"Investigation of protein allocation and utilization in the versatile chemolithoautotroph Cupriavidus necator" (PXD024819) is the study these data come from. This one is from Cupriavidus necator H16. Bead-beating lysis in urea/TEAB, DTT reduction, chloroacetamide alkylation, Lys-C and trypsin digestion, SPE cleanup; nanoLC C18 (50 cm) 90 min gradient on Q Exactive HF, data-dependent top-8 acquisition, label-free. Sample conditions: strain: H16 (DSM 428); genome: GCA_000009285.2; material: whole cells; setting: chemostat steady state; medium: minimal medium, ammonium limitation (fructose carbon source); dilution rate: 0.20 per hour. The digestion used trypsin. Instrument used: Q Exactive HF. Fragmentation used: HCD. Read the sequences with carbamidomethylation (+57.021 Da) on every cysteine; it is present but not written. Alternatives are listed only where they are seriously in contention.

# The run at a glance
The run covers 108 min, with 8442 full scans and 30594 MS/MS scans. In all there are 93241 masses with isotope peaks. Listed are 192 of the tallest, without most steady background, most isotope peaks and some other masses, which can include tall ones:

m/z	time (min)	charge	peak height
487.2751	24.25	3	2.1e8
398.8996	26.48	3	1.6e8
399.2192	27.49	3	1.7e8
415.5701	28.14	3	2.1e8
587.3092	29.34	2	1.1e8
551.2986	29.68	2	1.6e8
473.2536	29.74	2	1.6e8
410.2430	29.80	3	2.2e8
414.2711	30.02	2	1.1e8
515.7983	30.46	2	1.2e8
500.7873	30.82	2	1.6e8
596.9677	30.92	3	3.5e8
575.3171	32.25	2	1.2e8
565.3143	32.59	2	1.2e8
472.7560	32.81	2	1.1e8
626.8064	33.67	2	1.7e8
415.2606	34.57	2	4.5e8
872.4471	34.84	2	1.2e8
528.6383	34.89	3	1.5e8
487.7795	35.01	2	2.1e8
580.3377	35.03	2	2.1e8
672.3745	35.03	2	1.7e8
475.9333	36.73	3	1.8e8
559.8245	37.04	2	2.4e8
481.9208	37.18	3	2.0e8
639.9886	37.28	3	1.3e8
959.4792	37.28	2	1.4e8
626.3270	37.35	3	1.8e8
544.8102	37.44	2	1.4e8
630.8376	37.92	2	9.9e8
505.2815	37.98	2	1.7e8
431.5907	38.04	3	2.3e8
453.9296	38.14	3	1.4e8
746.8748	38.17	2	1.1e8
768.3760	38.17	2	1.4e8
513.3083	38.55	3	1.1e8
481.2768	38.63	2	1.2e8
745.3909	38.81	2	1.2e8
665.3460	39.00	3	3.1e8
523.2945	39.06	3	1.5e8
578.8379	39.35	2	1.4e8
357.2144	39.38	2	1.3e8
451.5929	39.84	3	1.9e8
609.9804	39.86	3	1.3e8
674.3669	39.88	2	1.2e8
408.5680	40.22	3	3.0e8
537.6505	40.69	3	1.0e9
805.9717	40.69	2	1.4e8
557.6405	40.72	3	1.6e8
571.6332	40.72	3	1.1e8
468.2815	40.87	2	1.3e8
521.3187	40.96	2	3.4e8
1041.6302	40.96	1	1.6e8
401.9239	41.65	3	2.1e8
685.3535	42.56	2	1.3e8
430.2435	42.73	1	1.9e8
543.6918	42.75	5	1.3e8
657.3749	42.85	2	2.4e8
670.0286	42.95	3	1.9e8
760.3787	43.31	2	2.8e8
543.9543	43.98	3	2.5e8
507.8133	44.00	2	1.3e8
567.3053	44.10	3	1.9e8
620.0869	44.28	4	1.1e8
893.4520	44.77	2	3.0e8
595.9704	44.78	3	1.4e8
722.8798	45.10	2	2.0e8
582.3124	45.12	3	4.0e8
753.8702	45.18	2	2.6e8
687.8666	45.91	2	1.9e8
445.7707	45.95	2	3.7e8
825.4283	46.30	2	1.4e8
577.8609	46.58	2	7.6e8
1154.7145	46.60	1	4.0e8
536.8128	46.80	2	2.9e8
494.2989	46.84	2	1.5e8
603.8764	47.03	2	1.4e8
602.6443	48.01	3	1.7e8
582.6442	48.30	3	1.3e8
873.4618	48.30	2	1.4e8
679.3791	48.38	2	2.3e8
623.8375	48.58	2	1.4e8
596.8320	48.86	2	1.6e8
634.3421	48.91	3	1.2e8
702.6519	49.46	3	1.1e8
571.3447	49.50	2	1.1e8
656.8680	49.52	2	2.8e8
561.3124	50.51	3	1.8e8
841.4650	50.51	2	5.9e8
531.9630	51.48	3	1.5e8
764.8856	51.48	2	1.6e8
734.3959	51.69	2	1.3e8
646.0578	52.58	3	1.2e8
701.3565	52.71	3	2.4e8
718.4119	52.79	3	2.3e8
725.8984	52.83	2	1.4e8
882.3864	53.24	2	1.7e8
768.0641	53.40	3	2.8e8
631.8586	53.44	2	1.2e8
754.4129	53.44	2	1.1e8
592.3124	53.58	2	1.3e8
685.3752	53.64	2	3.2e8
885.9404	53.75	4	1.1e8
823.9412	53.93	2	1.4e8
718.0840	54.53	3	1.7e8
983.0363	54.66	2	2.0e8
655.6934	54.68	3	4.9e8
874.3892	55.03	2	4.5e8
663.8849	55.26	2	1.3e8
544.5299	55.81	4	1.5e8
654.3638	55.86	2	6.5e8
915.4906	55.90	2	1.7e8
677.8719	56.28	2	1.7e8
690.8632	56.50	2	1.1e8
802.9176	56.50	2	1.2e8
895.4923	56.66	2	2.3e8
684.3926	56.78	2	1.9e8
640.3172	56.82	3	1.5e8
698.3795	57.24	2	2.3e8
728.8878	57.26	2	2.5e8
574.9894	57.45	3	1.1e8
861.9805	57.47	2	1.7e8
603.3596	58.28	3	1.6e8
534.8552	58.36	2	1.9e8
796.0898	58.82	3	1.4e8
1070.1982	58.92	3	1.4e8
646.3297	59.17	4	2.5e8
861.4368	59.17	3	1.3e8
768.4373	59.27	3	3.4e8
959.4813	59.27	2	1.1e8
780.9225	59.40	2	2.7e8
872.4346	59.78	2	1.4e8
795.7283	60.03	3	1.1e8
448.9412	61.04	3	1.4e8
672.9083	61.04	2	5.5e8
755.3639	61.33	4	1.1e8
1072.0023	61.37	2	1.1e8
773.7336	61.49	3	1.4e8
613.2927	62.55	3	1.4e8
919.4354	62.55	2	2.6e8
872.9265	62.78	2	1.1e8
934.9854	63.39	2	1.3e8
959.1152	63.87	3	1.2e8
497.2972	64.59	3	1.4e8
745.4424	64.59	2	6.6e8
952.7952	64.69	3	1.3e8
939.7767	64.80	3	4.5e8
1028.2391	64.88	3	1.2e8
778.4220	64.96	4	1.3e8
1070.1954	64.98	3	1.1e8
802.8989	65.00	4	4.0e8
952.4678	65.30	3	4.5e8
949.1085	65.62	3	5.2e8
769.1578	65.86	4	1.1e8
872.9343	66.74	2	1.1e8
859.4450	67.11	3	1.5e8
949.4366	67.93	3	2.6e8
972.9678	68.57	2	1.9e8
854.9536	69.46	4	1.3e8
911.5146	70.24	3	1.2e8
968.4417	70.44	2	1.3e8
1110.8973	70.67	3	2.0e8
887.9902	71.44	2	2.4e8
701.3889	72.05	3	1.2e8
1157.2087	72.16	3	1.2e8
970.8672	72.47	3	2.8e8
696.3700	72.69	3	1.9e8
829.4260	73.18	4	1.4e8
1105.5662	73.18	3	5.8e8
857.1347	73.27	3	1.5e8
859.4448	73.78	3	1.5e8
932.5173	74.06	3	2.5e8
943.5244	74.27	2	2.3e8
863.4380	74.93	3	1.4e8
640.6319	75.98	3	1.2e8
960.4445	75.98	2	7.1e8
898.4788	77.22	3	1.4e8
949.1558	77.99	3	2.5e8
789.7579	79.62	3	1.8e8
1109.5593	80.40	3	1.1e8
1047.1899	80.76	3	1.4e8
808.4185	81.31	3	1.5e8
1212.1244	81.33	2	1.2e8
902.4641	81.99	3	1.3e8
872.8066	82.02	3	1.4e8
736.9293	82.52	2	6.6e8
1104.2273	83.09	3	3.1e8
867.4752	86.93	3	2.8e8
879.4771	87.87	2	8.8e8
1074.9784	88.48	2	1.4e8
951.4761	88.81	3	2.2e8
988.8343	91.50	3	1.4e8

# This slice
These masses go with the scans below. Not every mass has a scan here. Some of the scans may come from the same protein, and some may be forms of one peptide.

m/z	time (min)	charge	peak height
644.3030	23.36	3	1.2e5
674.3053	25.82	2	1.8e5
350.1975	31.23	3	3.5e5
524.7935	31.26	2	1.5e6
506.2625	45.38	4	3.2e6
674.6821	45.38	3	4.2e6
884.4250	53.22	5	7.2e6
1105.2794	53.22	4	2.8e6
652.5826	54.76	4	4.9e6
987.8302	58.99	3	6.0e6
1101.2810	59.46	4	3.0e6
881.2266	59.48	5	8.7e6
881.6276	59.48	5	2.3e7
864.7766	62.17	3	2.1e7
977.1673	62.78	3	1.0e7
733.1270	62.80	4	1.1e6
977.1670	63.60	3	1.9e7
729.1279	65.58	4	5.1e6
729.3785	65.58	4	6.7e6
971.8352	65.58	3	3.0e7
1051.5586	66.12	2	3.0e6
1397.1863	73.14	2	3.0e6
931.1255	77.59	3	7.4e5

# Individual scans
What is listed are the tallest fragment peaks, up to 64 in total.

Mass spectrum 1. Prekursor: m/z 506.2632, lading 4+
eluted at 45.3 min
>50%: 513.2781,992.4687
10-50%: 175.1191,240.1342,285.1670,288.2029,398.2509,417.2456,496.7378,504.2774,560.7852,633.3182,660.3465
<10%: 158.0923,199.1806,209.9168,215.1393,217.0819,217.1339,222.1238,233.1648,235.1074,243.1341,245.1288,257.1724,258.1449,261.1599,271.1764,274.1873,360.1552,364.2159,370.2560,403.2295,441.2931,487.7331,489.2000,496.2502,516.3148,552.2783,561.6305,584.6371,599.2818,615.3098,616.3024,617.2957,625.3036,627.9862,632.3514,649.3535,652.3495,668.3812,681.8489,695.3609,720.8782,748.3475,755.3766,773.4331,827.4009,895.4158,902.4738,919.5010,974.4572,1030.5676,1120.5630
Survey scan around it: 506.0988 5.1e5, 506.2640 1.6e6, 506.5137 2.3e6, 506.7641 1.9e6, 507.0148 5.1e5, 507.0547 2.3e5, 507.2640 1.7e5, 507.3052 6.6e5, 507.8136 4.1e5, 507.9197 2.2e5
Peptide matches:
1. RGAIDFIEKPFDESELR, 99%
From: Response regulator transcription factor (H16_A1372, Q0KBW3)
Peak identities:
175.1191 y1
288.2029 y2
417.2456 y3
504.2774 y4
633.3182 y5
748.3475 y6
895.4158 y7
992.4687 y8
496.7378 y8++
1120.5630 y9
560.7852 y9++
625.3036 y10++
681.8489 y11++
755.3766 y12++
285.1670 b3
398.2509 b4
513.2781 b5
660.3465 b6
773.4331 b7
902.4738 b8
1030.5676 b9
695.3609 b12++
158.0923 y1-NH3
271.1764 y2-NH3
615.3098 y5-H2O
974.4572 y8-H2O
487.7331 y8-H2O++
496.2502 b5-NH3
257.1724 a3
370.2560 a4
632.3514 a6
215.1393 internal IE-CO
217.0819 internal ES
217.1339 internal PF-CO
233.1648 internal FI-CO
240.1342 internal EK-H2O
243.1341 internal IE
245.1288 internal PF
258.1449 internal EK
261.1599 internal FI
360.1552 internal PFD
489.2000 internal PFDE

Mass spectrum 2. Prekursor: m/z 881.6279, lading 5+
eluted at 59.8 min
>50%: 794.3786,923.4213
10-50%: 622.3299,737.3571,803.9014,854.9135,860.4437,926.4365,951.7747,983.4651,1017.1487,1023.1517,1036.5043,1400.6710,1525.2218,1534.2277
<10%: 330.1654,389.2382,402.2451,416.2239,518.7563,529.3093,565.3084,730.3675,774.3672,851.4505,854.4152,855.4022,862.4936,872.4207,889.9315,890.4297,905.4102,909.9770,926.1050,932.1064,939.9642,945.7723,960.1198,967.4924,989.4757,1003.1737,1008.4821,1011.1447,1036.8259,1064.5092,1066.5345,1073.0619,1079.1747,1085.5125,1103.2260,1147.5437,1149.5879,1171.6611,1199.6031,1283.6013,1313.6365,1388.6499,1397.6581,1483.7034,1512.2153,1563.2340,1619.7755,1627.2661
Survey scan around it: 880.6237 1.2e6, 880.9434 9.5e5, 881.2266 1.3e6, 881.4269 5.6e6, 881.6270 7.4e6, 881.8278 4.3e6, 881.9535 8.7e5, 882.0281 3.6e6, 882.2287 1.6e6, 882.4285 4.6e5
Peptide matches:
1. TATPNPTPHRGETVFIVDDDEAMRDSLTWLLEGN[Deamidated]GYQVR with an M+2 precursor, 90%
From: Response regulator transcription factor (H16_A1372, Q0KBW3)
Peak identities:
402.2451 y3
565.3084 y4
622.3299 y5
737.3571 y6
794.3786 y7
923.4213 y8
1036.5043 y9
518.7563 y9++
1149.5879 y10
730.3675 b14++
803.9014 b15++
860.4437 b16++
909.9770 b17++
967.4924 b18++
951.7747 b26+++
1483.7034 b27++
989.4757 b27+++
1534.2277 b28++
1023.1517 b28+++
1627.2661 b29++
905.4102 y8-H2O
1563.2340 y27-H2O++
1525.2218 b28-H2O++
330.1654 internal ETV

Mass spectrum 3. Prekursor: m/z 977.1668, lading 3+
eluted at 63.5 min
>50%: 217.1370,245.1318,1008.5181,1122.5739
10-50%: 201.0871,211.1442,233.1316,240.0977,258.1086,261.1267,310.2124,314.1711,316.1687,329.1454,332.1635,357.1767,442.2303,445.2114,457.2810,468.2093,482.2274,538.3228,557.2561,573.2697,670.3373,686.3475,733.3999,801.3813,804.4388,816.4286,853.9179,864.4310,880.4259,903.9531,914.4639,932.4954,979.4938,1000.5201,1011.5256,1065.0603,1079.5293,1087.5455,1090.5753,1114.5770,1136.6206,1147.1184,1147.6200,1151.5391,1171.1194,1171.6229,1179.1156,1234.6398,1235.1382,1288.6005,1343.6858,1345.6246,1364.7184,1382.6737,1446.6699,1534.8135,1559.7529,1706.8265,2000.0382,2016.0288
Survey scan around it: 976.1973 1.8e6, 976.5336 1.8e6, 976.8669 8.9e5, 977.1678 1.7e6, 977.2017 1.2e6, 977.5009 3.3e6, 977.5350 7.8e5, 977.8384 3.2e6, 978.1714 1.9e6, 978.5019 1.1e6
Peptide matches:
1. MLAEQIDIPIVFITGHGDVPMAVSTM[Oxidation]K, 95%
From: Response regulator transcription factor (H16_A1372, Q0KBW3)
Peak identities:
482.2274 y4
880.4259 y8
979.4938 y9
1151.5391 y11
1288.6005 y12
1345.6246 y13
1446.6699 y14
1559.7529 y15
1706.8265 y16
853.9179 y16++
2016.0288 y19
1008.5181 y19++
1065.0603 y20++
1122.5739 y21++
1179.1156 y22++
245.1318 b2
316.1687 b3
445.2114 b4
573.2697 b5
686.3475 b6
801.3813 b7
914.4639 b8
1011.5256 b9
816.4286 y8-CH4SO
1087.5455 y11-CH4SO
1382.6737 y14-CH4SO
1090.5753 y21-CH4SO++
1147.1184 y22-CH4SO++
1234.6398 y23-NH3++
217.1370 a2
201.0871 internal AE
211.1442 internal IP
240.0977 internal EQ-H2O
258.1086 internal EQ
310.2124 internal PIV
314.1711 internal LAE
329.1454 internal AEQ
357.1767 internal QID
442.2303 internal LAEQ
457.2810 internal PIVF
1147.6200 y22-CH4SO++ 13C
1235.1382 y23-NH3++ 13C

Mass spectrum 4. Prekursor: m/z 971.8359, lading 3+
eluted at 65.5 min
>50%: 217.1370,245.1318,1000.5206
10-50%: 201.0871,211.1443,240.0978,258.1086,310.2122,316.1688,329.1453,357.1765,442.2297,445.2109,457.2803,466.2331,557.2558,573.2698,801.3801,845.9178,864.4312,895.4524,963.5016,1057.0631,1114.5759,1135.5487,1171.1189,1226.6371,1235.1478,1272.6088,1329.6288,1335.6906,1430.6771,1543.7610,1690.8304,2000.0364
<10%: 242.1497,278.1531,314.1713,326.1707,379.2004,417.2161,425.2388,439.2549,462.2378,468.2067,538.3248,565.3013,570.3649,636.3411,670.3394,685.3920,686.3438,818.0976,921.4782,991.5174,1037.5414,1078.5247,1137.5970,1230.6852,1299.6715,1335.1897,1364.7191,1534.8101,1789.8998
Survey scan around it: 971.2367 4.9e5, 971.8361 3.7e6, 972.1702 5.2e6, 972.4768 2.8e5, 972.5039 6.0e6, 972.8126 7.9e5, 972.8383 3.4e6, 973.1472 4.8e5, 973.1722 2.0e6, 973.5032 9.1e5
Against scan 3, the neutral mass is about 15.99 Da lighter. Shared peaks include scan 3's b2, b3, b4, b5 and b7. Shifted by that mass: that scan's y4 to 466.2331, y8 to 864.4312, y9 to 963.5016, y11 to 1135.5487, y12 to 1272.6088.
Peptide matches:
1. MLAEQIDIPIVFITGHGDVPMAVSTMK, 99%
From: Response regulator transcription factor (H16_A1372, Q0KBW3)
Peak identities:
278.1531 y2
379.2004 y3
466.2331 y4
565.3013 y5
636.3411 y6
864.4312 y8
963.5016 y9
1078.5247 y10
1135.5487 y11
1272.6088 y12
1329.6288 y13
1430.6771 y14
1543.7610 y15
1690.8304 y16
845.9178 y16++
1789.8998 y17
895.4524 y17++
2000.0364 y19
1000.5206 y19++
1057.0631 y20++
1114.5759 y21++
1171.1189 y22++
1235.1478 y23++
1299.6715 y24++
1335.1897 y25++
245.1318 b2
316.1688 b3
445.2109 b4
573.2698 b5
801.3801 b7
991.5174 y19-H2O++
1226.6371 y23-NH3++
217.1370 a2
417.2161 a4
201.0871 internal AE
211.1443 internal IP
240.0978 internal EQ-H2O
242.1497 internal QI
258.1086 internal EQ
310.2122 internal PIV
314.1713 internal LAE
326.1707 internal DIP
329.1453 internal AEQ
357.1765 internal QID
439.2549 internal IDIP
442.2297 internal LAEQ
457.2803 internal PIVF
570.3649 internal PIVFI
1335.6906 y25++ 13C

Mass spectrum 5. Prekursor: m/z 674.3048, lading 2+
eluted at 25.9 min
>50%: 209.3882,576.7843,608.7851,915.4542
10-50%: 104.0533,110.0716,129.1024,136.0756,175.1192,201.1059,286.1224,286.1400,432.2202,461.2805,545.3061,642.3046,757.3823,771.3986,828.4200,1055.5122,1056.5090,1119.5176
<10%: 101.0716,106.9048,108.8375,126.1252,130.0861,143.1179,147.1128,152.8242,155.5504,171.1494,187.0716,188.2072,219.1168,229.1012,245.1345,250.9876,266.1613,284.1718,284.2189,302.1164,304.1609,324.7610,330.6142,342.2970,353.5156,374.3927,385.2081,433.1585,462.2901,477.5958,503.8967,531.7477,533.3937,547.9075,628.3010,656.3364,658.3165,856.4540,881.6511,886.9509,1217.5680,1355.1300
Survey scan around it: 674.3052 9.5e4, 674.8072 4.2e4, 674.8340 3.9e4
Peptide matches:
1. MPGM[Oxidation]SGPELQER, 99%
From: Response regulator transcription factor (H16_A1372, Q0KBW3)
Peak identities:
175.1192 y1
304.1609 y2
432.2202 y3
545.3061 y4
771.3986 y6
828.4200 y7
915.4542 y8
531.7477 y9++
1119.5176 y10
608.7851 y11++
229.1012 b2
286.1224 b3
433.1585 b4
656.3364 y5-H2O
1055.5122 y10-CH4SO
576.7843 y11-CH4SO++
201.1059 a2
642.3046 prec-CH4SO++
302.1164 internal PGM[Oxidation]
101.0716 Q immonium
104.0533 M immonium
1056.5090 y10-CH4SO 13C

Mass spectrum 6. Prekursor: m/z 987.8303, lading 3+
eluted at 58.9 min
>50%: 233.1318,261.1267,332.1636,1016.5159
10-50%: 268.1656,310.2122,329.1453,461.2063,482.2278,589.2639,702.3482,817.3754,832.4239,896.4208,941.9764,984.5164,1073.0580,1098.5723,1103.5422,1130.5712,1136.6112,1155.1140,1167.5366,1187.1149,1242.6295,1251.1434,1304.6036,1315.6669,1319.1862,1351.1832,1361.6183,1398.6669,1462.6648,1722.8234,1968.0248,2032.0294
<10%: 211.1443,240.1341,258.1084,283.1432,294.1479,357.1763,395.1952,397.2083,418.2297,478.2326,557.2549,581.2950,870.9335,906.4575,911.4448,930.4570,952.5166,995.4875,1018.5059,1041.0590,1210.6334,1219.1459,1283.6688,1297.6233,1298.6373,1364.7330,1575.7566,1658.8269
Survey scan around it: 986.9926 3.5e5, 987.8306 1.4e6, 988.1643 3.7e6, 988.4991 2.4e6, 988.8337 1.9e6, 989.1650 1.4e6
Peptide matches:
1. M[Oxidation]LAEQIDIPIVFITGHGDVPM[Dioxidation]AVSTMK, 45%
2. M[Oxidation]LAEQIDIPIVFITGHGDVPMAVSTM[Dioxidation]K, 40%
3. anything else, 15%
From: Response regulator transcription factor (H16_A1372, Q0KBW3)
Peak identities (best match):
896.4208 y8
995.4875 y9
1167.5366 y11
1304.6036 y12
1361.6183 y13
1462.6648 y14
1575.7566 y15
1722.8234 y16
911.4448 y17++
2032.0294 y19
1016.5159 y19++
1073.0580 y20++
1130.5712 y21++
1187.1149 y22++
1251.1434 y23++
1315.6669 y24++
1351.1832 y25++
261.1267 b2
332.1636 b3
461.2063 b4
589.2639 b5
702.3482 b6
817.3754 b7
930.4570 b8
1242.6295 y23-NH3++
268.1656 b3-CH4SO
397.2083 b4-CH4SO
233.1318 a2
211.1443 internal IP
258.1084 internal EQ
310.2122 internal PIV
329.1453 internal AEQ
357.1763 internal QID

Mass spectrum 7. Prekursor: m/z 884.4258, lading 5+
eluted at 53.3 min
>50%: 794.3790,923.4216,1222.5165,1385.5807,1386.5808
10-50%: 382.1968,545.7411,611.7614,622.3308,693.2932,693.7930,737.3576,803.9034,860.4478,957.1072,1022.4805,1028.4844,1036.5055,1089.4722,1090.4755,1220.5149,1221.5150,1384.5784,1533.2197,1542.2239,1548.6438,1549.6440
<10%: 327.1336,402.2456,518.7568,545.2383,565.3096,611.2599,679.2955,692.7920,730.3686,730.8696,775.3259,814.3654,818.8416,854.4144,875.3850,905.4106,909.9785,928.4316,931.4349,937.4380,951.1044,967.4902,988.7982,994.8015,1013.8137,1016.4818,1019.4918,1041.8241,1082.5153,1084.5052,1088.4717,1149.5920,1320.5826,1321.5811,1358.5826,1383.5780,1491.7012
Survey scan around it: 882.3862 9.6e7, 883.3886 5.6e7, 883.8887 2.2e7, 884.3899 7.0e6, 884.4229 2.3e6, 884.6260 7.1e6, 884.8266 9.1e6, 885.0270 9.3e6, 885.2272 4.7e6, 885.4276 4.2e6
Peptide matches:
1. TATPNPTPHRGETVFIVDDDEAM[Oxidation]RDSLTWLLEGN[Deamidated]GYQVR, 90%
From: Response regulator transcription factor (H16_A1372, Q0KBW3)
Peak identities:
402.2456 y3
565.3096 y4
622.3308 y5
737.3576 y6
794.3790 y7
923.4216 y8
1036.5055 y9
518.7568 y9++
1149.5920 y10
730.3686 b14++
803.9034 b15++
860.4478 b16++
909.9785 b17++
967.4902 b18++
1082.5153 b20++
957.1072 b26+++
1491.7012 b27++
994.8015 b27+++
1542.2239 b28++
1028.4844 b28+++
905.4106 y8-H2O
1533.2197 b28-H2O++
730.8696 b14++ 13C

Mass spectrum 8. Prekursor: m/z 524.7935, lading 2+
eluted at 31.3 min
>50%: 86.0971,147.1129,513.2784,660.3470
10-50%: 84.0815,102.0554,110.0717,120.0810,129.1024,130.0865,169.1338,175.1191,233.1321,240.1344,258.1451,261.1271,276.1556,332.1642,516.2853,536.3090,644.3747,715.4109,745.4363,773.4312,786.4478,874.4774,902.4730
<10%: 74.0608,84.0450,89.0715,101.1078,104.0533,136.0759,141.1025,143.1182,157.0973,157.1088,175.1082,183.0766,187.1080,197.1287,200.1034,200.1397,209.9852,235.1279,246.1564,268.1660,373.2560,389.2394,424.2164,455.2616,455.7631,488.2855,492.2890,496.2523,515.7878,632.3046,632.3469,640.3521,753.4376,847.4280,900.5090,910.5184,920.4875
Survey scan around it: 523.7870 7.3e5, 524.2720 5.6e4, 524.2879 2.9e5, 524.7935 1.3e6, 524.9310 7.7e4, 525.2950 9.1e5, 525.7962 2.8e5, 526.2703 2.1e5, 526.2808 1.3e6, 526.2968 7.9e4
Compared with scan 1, this peptide measures about 973.45 Da lighter. The peaks in common include that scan's b5, b6, b7 and b8. Shifted by that mass: that scan's y9 to 147.1129 (y1 here).
Peptide matches:
1. RGAIDFIEK, 98%
From: Response regulator transcription factor (H16_A1372, Q0KBW3)
Peak identities:
147.1129 y1
276.1556 y2
389.2394 y3
536.3090 y4
513.2784 b5
660.3470 b6
773.4312 b7
902.4730 b8
129.1024 y1-H2O
130.0865 y1-NH3
258.1451 y2-H2O
496.2523 b5-NH3
745.4363 a7
874.4774 a8
515.7878 prec-H2O++
516.2853 prec-NH3++
84.0450 E-H2O immonium
84.0815 K-NH3 immonium
86.0971 L/I immonium
101.1078 K immonium
102.0554 E immonium
120.0810 F immonium

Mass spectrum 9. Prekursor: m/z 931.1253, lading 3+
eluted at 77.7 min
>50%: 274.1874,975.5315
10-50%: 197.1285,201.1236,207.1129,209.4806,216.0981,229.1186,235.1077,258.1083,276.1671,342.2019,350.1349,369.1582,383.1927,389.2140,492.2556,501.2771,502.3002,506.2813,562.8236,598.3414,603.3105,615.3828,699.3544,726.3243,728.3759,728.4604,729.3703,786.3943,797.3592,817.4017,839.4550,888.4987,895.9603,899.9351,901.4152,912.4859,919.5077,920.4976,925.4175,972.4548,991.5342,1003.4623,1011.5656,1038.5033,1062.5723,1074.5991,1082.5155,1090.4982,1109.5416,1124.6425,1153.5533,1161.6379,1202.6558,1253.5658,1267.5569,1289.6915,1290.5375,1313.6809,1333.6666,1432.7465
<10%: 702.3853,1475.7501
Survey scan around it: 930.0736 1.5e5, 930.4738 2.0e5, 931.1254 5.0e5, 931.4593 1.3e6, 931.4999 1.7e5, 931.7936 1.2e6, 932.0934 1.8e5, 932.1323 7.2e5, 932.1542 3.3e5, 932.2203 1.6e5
Peptide matches:
1. SFTSAEQFLAAYDASQVSCLILDVR, 99%
From: Response regulator transcription factor (H16_A1372, Q0KBW3)
Peak identities:
274.1874 y2
389.2140 y3
502.3002 y4
615.3828 y5
728.4604 y6
888.4987 y7
975.5315 y8
1074.5991 y9
1202.6558 y10
1289.6915 y11
1475.7501 y13
235.1077 b2
1082.5155 b10
1153.5533 b11
729.3703 y13-H2O++
207.1129 a2
350.1349 internal AYD
Looks chimeric with: DLLEDLVAAAFNDAVRK, charge 2, m/z 930.50; its peaks: b2 229.1186, b3 342.2019, b6 699.3544, y6 702.3853, y8 920.4976, y9 991.5342, y10 1062.5723, y11 1161.6379

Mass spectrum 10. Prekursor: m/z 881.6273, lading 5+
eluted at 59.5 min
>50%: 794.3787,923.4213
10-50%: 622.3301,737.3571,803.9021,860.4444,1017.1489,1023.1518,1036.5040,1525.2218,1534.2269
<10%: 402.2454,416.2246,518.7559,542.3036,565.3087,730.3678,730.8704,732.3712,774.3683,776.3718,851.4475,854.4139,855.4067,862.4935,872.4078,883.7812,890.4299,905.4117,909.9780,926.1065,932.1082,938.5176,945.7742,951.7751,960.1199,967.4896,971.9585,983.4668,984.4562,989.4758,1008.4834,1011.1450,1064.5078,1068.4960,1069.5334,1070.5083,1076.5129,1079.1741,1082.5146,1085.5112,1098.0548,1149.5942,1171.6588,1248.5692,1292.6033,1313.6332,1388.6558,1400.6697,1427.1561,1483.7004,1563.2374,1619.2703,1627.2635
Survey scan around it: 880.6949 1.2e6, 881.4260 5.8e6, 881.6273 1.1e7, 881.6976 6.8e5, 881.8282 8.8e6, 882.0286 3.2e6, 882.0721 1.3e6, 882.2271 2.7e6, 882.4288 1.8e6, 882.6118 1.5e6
Peptide matches:
1. TATPNPTPHRGETVFIVDDDEAMRDSLTWLLEGN[Deamidated]GYQVR with an M+2 precursor, 90%
From: Response regulator transcription factor (H16_A1372, Q0KBW3)
Peak identities:
402.2454 y3
565.3087 y4
622.3301 y5
737.3571 y6
794.3787 y7
923.4213 y8
1036.5040 y9
518.7559 y9++
1149.5942 y10
730.3678 b14++
803.9021 b15++
860.4444 b16++
909.9780 b17++
967.4896 b18++
1082.5146 b20++
1427.1561 b26++
951.7751 b26+++
1483.7004 b27++
989.4758 b27+++
1534.2269 b28++
1023.1518 b28+++
1627.2635 b29++
905.4117 y8-H2O
1563.2374 y27-H2O++
1525.2218 b28-H2O++
730.8704 b14++ 13C

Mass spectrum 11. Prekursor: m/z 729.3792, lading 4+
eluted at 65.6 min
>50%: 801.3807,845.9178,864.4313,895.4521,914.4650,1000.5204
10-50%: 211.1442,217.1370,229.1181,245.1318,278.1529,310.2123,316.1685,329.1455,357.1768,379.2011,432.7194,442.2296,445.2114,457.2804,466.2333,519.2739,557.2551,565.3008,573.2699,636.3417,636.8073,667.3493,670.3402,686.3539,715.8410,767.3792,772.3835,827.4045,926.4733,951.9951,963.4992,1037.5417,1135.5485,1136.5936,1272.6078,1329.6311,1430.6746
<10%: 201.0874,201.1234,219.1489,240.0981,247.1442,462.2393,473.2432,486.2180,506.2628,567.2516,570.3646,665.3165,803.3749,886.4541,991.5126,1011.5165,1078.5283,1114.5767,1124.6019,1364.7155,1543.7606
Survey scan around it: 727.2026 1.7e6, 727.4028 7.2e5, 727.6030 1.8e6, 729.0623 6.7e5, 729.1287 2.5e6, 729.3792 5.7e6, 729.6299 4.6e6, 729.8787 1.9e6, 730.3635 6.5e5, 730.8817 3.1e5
Peptide matches:
1. MLAEQIDIPIVFITGHGDVPMAVSTMK with an M+1 precursor, 99%
From: Response regulator transcription factor (H16_A1372, Q0KBW3)
Peak identities:
278.1529 y2
379.2011 y3
466.2333 y4
565.3008 y5
636.3417 y6
767.3792 y7
864.4313 y8
432.7194 y8++
963.4992 y9
1078.5283 y10
1135.5485 y11
1272.6078 y12
636.8073 y12++
1329.6311 y13
665.3165 y13++
1430.6746 y14
715.8410 y14++
1543.7606 y15
772.3835 y15++
845.9178 y16++
895.4521 y17++
951.9951 y18++
1000.5204 y19++
667.3493 y19+++
1114.5767 y21++
245.1318 b2
316.1685 b3
445.2114 b4
573.2699 b5
686.3539 b6
801.3807 b7
914.4650 b8
1011.5165 b9
1124.6019 b10
473.2432 y9-H2O++
886.4541 y17-H2O++
991.5126 y19-H2O++
217.1370 a2
201.0874 internal AE
201.1234 internal ID-CO
211.1442 internal IP
219.1489 internal VF-CO
229.1181 internal ID
247.1442 internal VF
310.2123 internal PIV
329.1455 internal AEQ
357.1768 internal QID
442.2296 internal LAEQ
457.2804 internal PIVF
486.2180 internal EQID
570.3646 internal PIVFI

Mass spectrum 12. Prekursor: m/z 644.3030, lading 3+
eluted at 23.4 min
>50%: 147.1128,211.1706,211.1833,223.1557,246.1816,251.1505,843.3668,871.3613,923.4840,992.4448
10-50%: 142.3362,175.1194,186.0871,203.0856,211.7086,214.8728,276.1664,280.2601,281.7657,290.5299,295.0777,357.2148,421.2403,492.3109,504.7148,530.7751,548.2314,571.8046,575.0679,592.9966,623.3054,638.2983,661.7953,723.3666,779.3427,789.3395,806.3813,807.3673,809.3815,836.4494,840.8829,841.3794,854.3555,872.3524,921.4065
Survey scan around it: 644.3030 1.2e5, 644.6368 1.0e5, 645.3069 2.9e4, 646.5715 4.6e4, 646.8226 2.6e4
Peptide matches:
1. HIM[Oxidation]EDASAHSINYAEVK, 99%
From: Phosphate-specific transport system accessory protein PhoU (phoU, Q0K8Z2)
Peak identities:
147.1128 y1
246.1816 y2
723.3666 y6
836.4494 y7
923.4840 y8
530.7751 y9++
840.8829 y15++
251.1505 b2
871.3613 b8
504.7148 b9++
548.2314 b10++
661.7953 b12++
843.3668 b15++
357.2148 y3-H2O
807.3673 b8-CH4SO
223.1557 a2
638.2983 prec-H2O+++
841.3794 y15++ 13C

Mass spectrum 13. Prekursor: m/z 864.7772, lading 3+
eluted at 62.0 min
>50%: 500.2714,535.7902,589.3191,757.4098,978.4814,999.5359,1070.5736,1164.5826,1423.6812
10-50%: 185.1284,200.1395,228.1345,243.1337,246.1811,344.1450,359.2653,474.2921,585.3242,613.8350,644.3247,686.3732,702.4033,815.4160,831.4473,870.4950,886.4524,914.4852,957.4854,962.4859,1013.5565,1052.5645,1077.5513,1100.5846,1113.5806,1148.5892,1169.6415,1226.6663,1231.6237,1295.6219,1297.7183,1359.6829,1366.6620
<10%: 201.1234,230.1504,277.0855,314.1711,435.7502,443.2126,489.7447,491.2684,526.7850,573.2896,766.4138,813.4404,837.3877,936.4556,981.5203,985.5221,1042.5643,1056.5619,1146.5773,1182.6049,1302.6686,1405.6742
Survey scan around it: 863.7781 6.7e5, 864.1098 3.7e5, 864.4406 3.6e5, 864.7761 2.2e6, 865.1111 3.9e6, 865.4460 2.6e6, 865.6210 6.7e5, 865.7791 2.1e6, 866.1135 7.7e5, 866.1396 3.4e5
Peptide matches: not identified

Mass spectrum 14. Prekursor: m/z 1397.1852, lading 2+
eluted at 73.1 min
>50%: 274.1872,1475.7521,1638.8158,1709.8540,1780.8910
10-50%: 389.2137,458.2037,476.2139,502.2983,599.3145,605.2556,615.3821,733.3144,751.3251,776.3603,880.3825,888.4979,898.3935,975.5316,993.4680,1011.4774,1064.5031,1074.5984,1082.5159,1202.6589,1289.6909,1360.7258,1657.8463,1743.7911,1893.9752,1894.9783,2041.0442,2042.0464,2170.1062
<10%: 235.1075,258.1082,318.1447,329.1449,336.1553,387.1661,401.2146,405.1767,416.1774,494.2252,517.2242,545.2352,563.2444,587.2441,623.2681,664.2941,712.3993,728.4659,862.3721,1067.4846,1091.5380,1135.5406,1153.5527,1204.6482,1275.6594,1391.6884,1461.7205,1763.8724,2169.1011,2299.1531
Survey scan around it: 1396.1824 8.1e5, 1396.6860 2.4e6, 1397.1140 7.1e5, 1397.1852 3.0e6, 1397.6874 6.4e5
Peptide matches:
1. SFTSAEQFLAAYDASQVSCLILDVR with an M+2 precursor, 99%
From: Response regulator transcription factor (H16_A1372, Q0KBW3)
Peak identities:
274.1872 y2
389.2137 y3
502.2983 y4
615.3821 y5
728.4659 y6
888.4979 y7
975.5316 y8
1074.5984 y9
1202.6589 y10
1289.6909 y11
1360.7258 y12
1475.7521 y13
1638.8158 y14
1709.8540 y15
1780.8910 y16
1893.9752 y17
2041.0442 y18
2169.1011 y19
235.1075 b2
336.1553 b3
494.2252 b5
623.2681 b6
751.3251 b7
898.3935 b8
1011.4774 b9
1082.5159 b10
1153.5527 b11
1763.8724 y16-NH3
318.1447 b3-H2O
405.1767 b4-H2O
476.2139 b5-H2O
605.2556 b6-H2O
733.3144 b7-H2O
880.3825 b8-H2O
993.4680 b9-H2O
1064.5031 b10-H2O
1135.5406 b11-H2O
258.1082 internal EQ
329.1449 internal AEQ
416.1774 internal SAEQ
1894.9783 y17 13C
2042.0464 y18 13C
2170.1062 y19 13C

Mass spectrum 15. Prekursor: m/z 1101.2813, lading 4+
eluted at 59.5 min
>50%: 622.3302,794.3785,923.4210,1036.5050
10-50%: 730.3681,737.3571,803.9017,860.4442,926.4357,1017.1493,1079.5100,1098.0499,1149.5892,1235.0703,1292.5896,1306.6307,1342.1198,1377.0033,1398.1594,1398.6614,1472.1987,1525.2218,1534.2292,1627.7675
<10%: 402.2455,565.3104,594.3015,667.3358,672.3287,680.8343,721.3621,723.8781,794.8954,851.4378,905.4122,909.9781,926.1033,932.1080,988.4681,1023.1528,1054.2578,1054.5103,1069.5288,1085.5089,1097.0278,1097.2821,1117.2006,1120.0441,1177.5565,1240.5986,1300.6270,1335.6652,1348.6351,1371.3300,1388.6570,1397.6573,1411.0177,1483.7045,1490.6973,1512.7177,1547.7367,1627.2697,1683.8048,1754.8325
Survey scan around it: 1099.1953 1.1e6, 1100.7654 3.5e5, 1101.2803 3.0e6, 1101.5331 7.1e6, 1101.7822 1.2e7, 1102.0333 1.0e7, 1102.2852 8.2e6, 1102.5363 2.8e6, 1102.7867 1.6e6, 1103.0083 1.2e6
Relative to scan 7, the neutral mass is about 16.00 Da lighter. Shared peaks include that scan's y3, y4, y5, y6, y7, y8, y9 and y10. Moved by the same mass, divided by the ion's charge: scan 7's b27++ to 1483.7045, b28++ to 1534.2292, b28+++ to 1023.1528.
Peptide matches:
1. TATPNPTPHRGETVFIVDDDEAMRDSLTWLLEGN[Deamidated]GYQVR, 99%
From: Response regulator transcription factor (H16_A1372, Q0KBW3)
Peak identities:
402.2455 y3
565.3104 y4
622.3302 y5
737.3571 y6
794.3785 y7
923.4210 y8
1036.5050 y9
1149.5892 y10
1335.6652 y11
1120.0441 y19++
1177.5565 y20++
1235.0703 y21++
1292.5896 y22++
1342.1198 y23++
1398.6614 y24++
1472.1987 y25++
1240.5986 y32+++
1306.6307 y34+++
680.8343 b13++
730.3681 b14++
803.9017 b15++
860.4442 b16++
909.9781 b17++
1483.7045 b27++
1534.2292 b28++
1023.1528 b28+++
1627.2697 b29++
1683.8048 b30++
905.4122 y8-H2O
1512.7177 y26-H2O++
1627.7675 y28-H2O++
721.3621 b14-H2O++
794.8954 b15-H2O++
851.4378 b16-H2O++
1525.2218 b28-H2O++
1097.0278 prec-NH3++++
1097.2821 prec-NH3++++ 13C

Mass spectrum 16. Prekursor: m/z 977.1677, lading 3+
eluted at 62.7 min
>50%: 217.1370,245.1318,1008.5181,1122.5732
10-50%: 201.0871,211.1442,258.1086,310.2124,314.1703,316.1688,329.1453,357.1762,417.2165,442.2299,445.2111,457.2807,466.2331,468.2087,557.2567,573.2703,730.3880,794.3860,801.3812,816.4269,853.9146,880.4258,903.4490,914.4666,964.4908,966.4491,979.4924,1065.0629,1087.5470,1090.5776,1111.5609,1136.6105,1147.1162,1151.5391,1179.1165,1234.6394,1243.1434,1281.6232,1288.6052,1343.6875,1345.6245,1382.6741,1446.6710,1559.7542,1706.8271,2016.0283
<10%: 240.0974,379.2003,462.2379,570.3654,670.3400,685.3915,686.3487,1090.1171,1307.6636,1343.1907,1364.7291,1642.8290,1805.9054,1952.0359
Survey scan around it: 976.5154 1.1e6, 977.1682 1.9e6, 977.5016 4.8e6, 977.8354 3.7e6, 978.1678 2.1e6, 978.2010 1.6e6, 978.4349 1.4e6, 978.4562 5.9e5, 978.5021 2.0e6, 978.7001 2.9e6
Same precursor as scan 3. A modification may sit on another residue here, which would move the fragments between the two sites. The peaks in common include scan 3's y15, y16, y16++, y19, y19++, y20++, y21++ and y22++.
Peptide matches:
1. MLAEQIDIPIVFITGHGDVPM[Oxidation]AVSTMK, 99%
From: Response regulator transcription factor (H16_A1372, Q0KBW3)
Peak identities:
379.2003 y3
466.2331 y4
880.4258 y8
979.4924 y9
1151.5391 y11
1288.6052 y12
1345.6245 y13
1446.6710 y14
1559.7542 y15
1706.8271 y16
853.9146 y16++
1805.9054 y17
903.4490 y17++
2016.0283 y19
1008.5181 y19++
1065.0629 y20++
1122.5732 y21++
1179.1165 y22++
1243.1434 y23++
1307.6636 y24++
1343.1907 y25++
245.1318 b2
316.1688 b3
445.2111 b4
573.2703 b5
686.3487 b6
801.3812 b7
914.4666 b8
816.4269 y8-CH4SO
1087.5470 y11-CH4SO
1281.6232 y13-CH4SO
1382.6741 y14-CH4SO
1642.8290 y16-CH4SO
1952.0359 y19-CH4SO
1090.5776 y21-CH4SO++
1147.1162 y22-CH4SO++
1234.6394 y23-NH3++
217.1370 a2
417.2165 a4
201.0871 internal AE
211.1442 internal IP
240.0974 internal EQ-H2O
258.1086 internal EQ
310.2124 internal PIV
314.1703 internal LAE
329.1453 internal AEQ
357.1762 internal QID
442.2299 internal LAEQ
457.2807 internal PIVF
570.3654 internal PIVFI
1343.6875 y25++ 13C

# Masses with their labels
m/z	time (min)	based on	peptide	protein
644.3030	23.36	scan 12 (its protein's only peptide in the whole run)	HIM[Oxidation]EDASAHSINYAEVK	phoU (rests on one peptide)
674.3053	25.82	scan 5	MPGM[Oxidation]SGPELQER	Response regulator transcription factor (Q0KBW3)
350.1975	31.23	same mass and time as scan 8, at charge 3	RGAIDFIEK	Response regulator transcription factor (Q0KBW3)
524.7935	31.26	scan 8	RGAIDFIEK	Response regulator transcription factor (Q0KBW3)
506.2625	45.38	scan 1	RGAIDFIEKPFDESELR	Response regulator transcription factor (Q0KBW3)
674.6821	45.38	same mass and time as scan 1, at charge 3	RGAIDFIEKPFDESELR	Response regulator transcription factor (Q0KBW3)
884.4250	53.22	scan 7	TATPNPTPHRGETVFIVDDDEAM[Oxidation]RDSLTWLLEGN[Deamidated]GYQVR	Response regulator transcription factor (Q0KBW3)
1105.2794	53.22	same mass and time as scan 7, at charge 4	TATPNPTPHRGETVFIVDDDEAM[Oxidation]RDSLTWLLEGN[Deamidated]GYQVR	Response regulator transcription factor (Q0KBW3)
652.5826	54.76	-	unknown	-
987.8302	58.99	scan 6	M[Oxidation]LAEQIDIPIVFITGHGDVPM[Dioxidation]AVSTMK (site uncertain)	Response regulator transcription factor (Q0KBW3)
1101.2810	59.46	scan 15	TATPNPTPHRGETVFIVDDDEAMRDSLTWLLEGN[Deamidated]GYQVR	Response regulator transcription factor (Q0KBW3)
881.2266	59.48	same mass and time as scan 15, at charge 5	TATPNPTPHRGETVFIVDDDEAMRDSLTWLLEGN[Deamidated]GYQVR	Response regulator transcription factor (Q0KBW3)
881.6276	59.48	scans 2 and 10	TATPNPTPHRGETVFIVDDDEAMRDSLTWLLEGN[Deamidated]GYQVR with an M+2 precursor	Response regulator transcription factor (Q0KBW3)
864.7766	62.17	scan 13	unknown	-
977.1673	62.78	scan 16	MLAEQIDIPIVFITGHGDVPM[Oxidation]AVSTMK	Response regulator transcription factor (Q0KBW3)
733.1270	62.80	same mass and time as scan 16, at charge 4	MLAEQIDIPIVFITGHGDVPM[Oxidation]AVSTMK	Response regulator transcription factor (Q0KBW3)
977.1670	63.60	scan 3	MLAEQIDIPIVFITGHGDVPMAVSTM[Oxidation]K	Response regulator transcription factor (Q0KBW3)
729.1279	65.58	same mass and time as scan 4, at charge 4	MLAEQIDIPIVFITGHGDVPMAVSTMK	Response regulator transcription factor (Q0KBW3)
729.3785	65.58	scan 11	MLAEQIDIPIVFITGHGDVPMAVSTMK with an M+1 precursor	Response regulator transcription factor (Q0KBW3)
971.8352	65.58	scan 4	MLAEQIDIPIVFITGHGDVPMAVSTMK	Response regulator transcription factor (Q0KBW3)
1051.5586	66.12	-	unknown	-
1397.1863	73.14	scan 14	SFTSAEQFLAAYDASQVSCLILDVR with an M+2 precursor	Response regulator transcription factor (Q0KBW3)
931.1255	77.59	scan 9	SFTSAEQFLAAYDASQVSCLILDVR	Response regulator transcription factor (Q0KBW3)

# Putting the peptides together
- Scans 1, 2, 3, 4, 5, 6, 7, 8, 9, 10, 11, 14, 15 and 16: 6 peptides of Response regulator transcription factor (H16_A1372, Q0KBW3). These scans cover residues 2-121 of its 210 residues.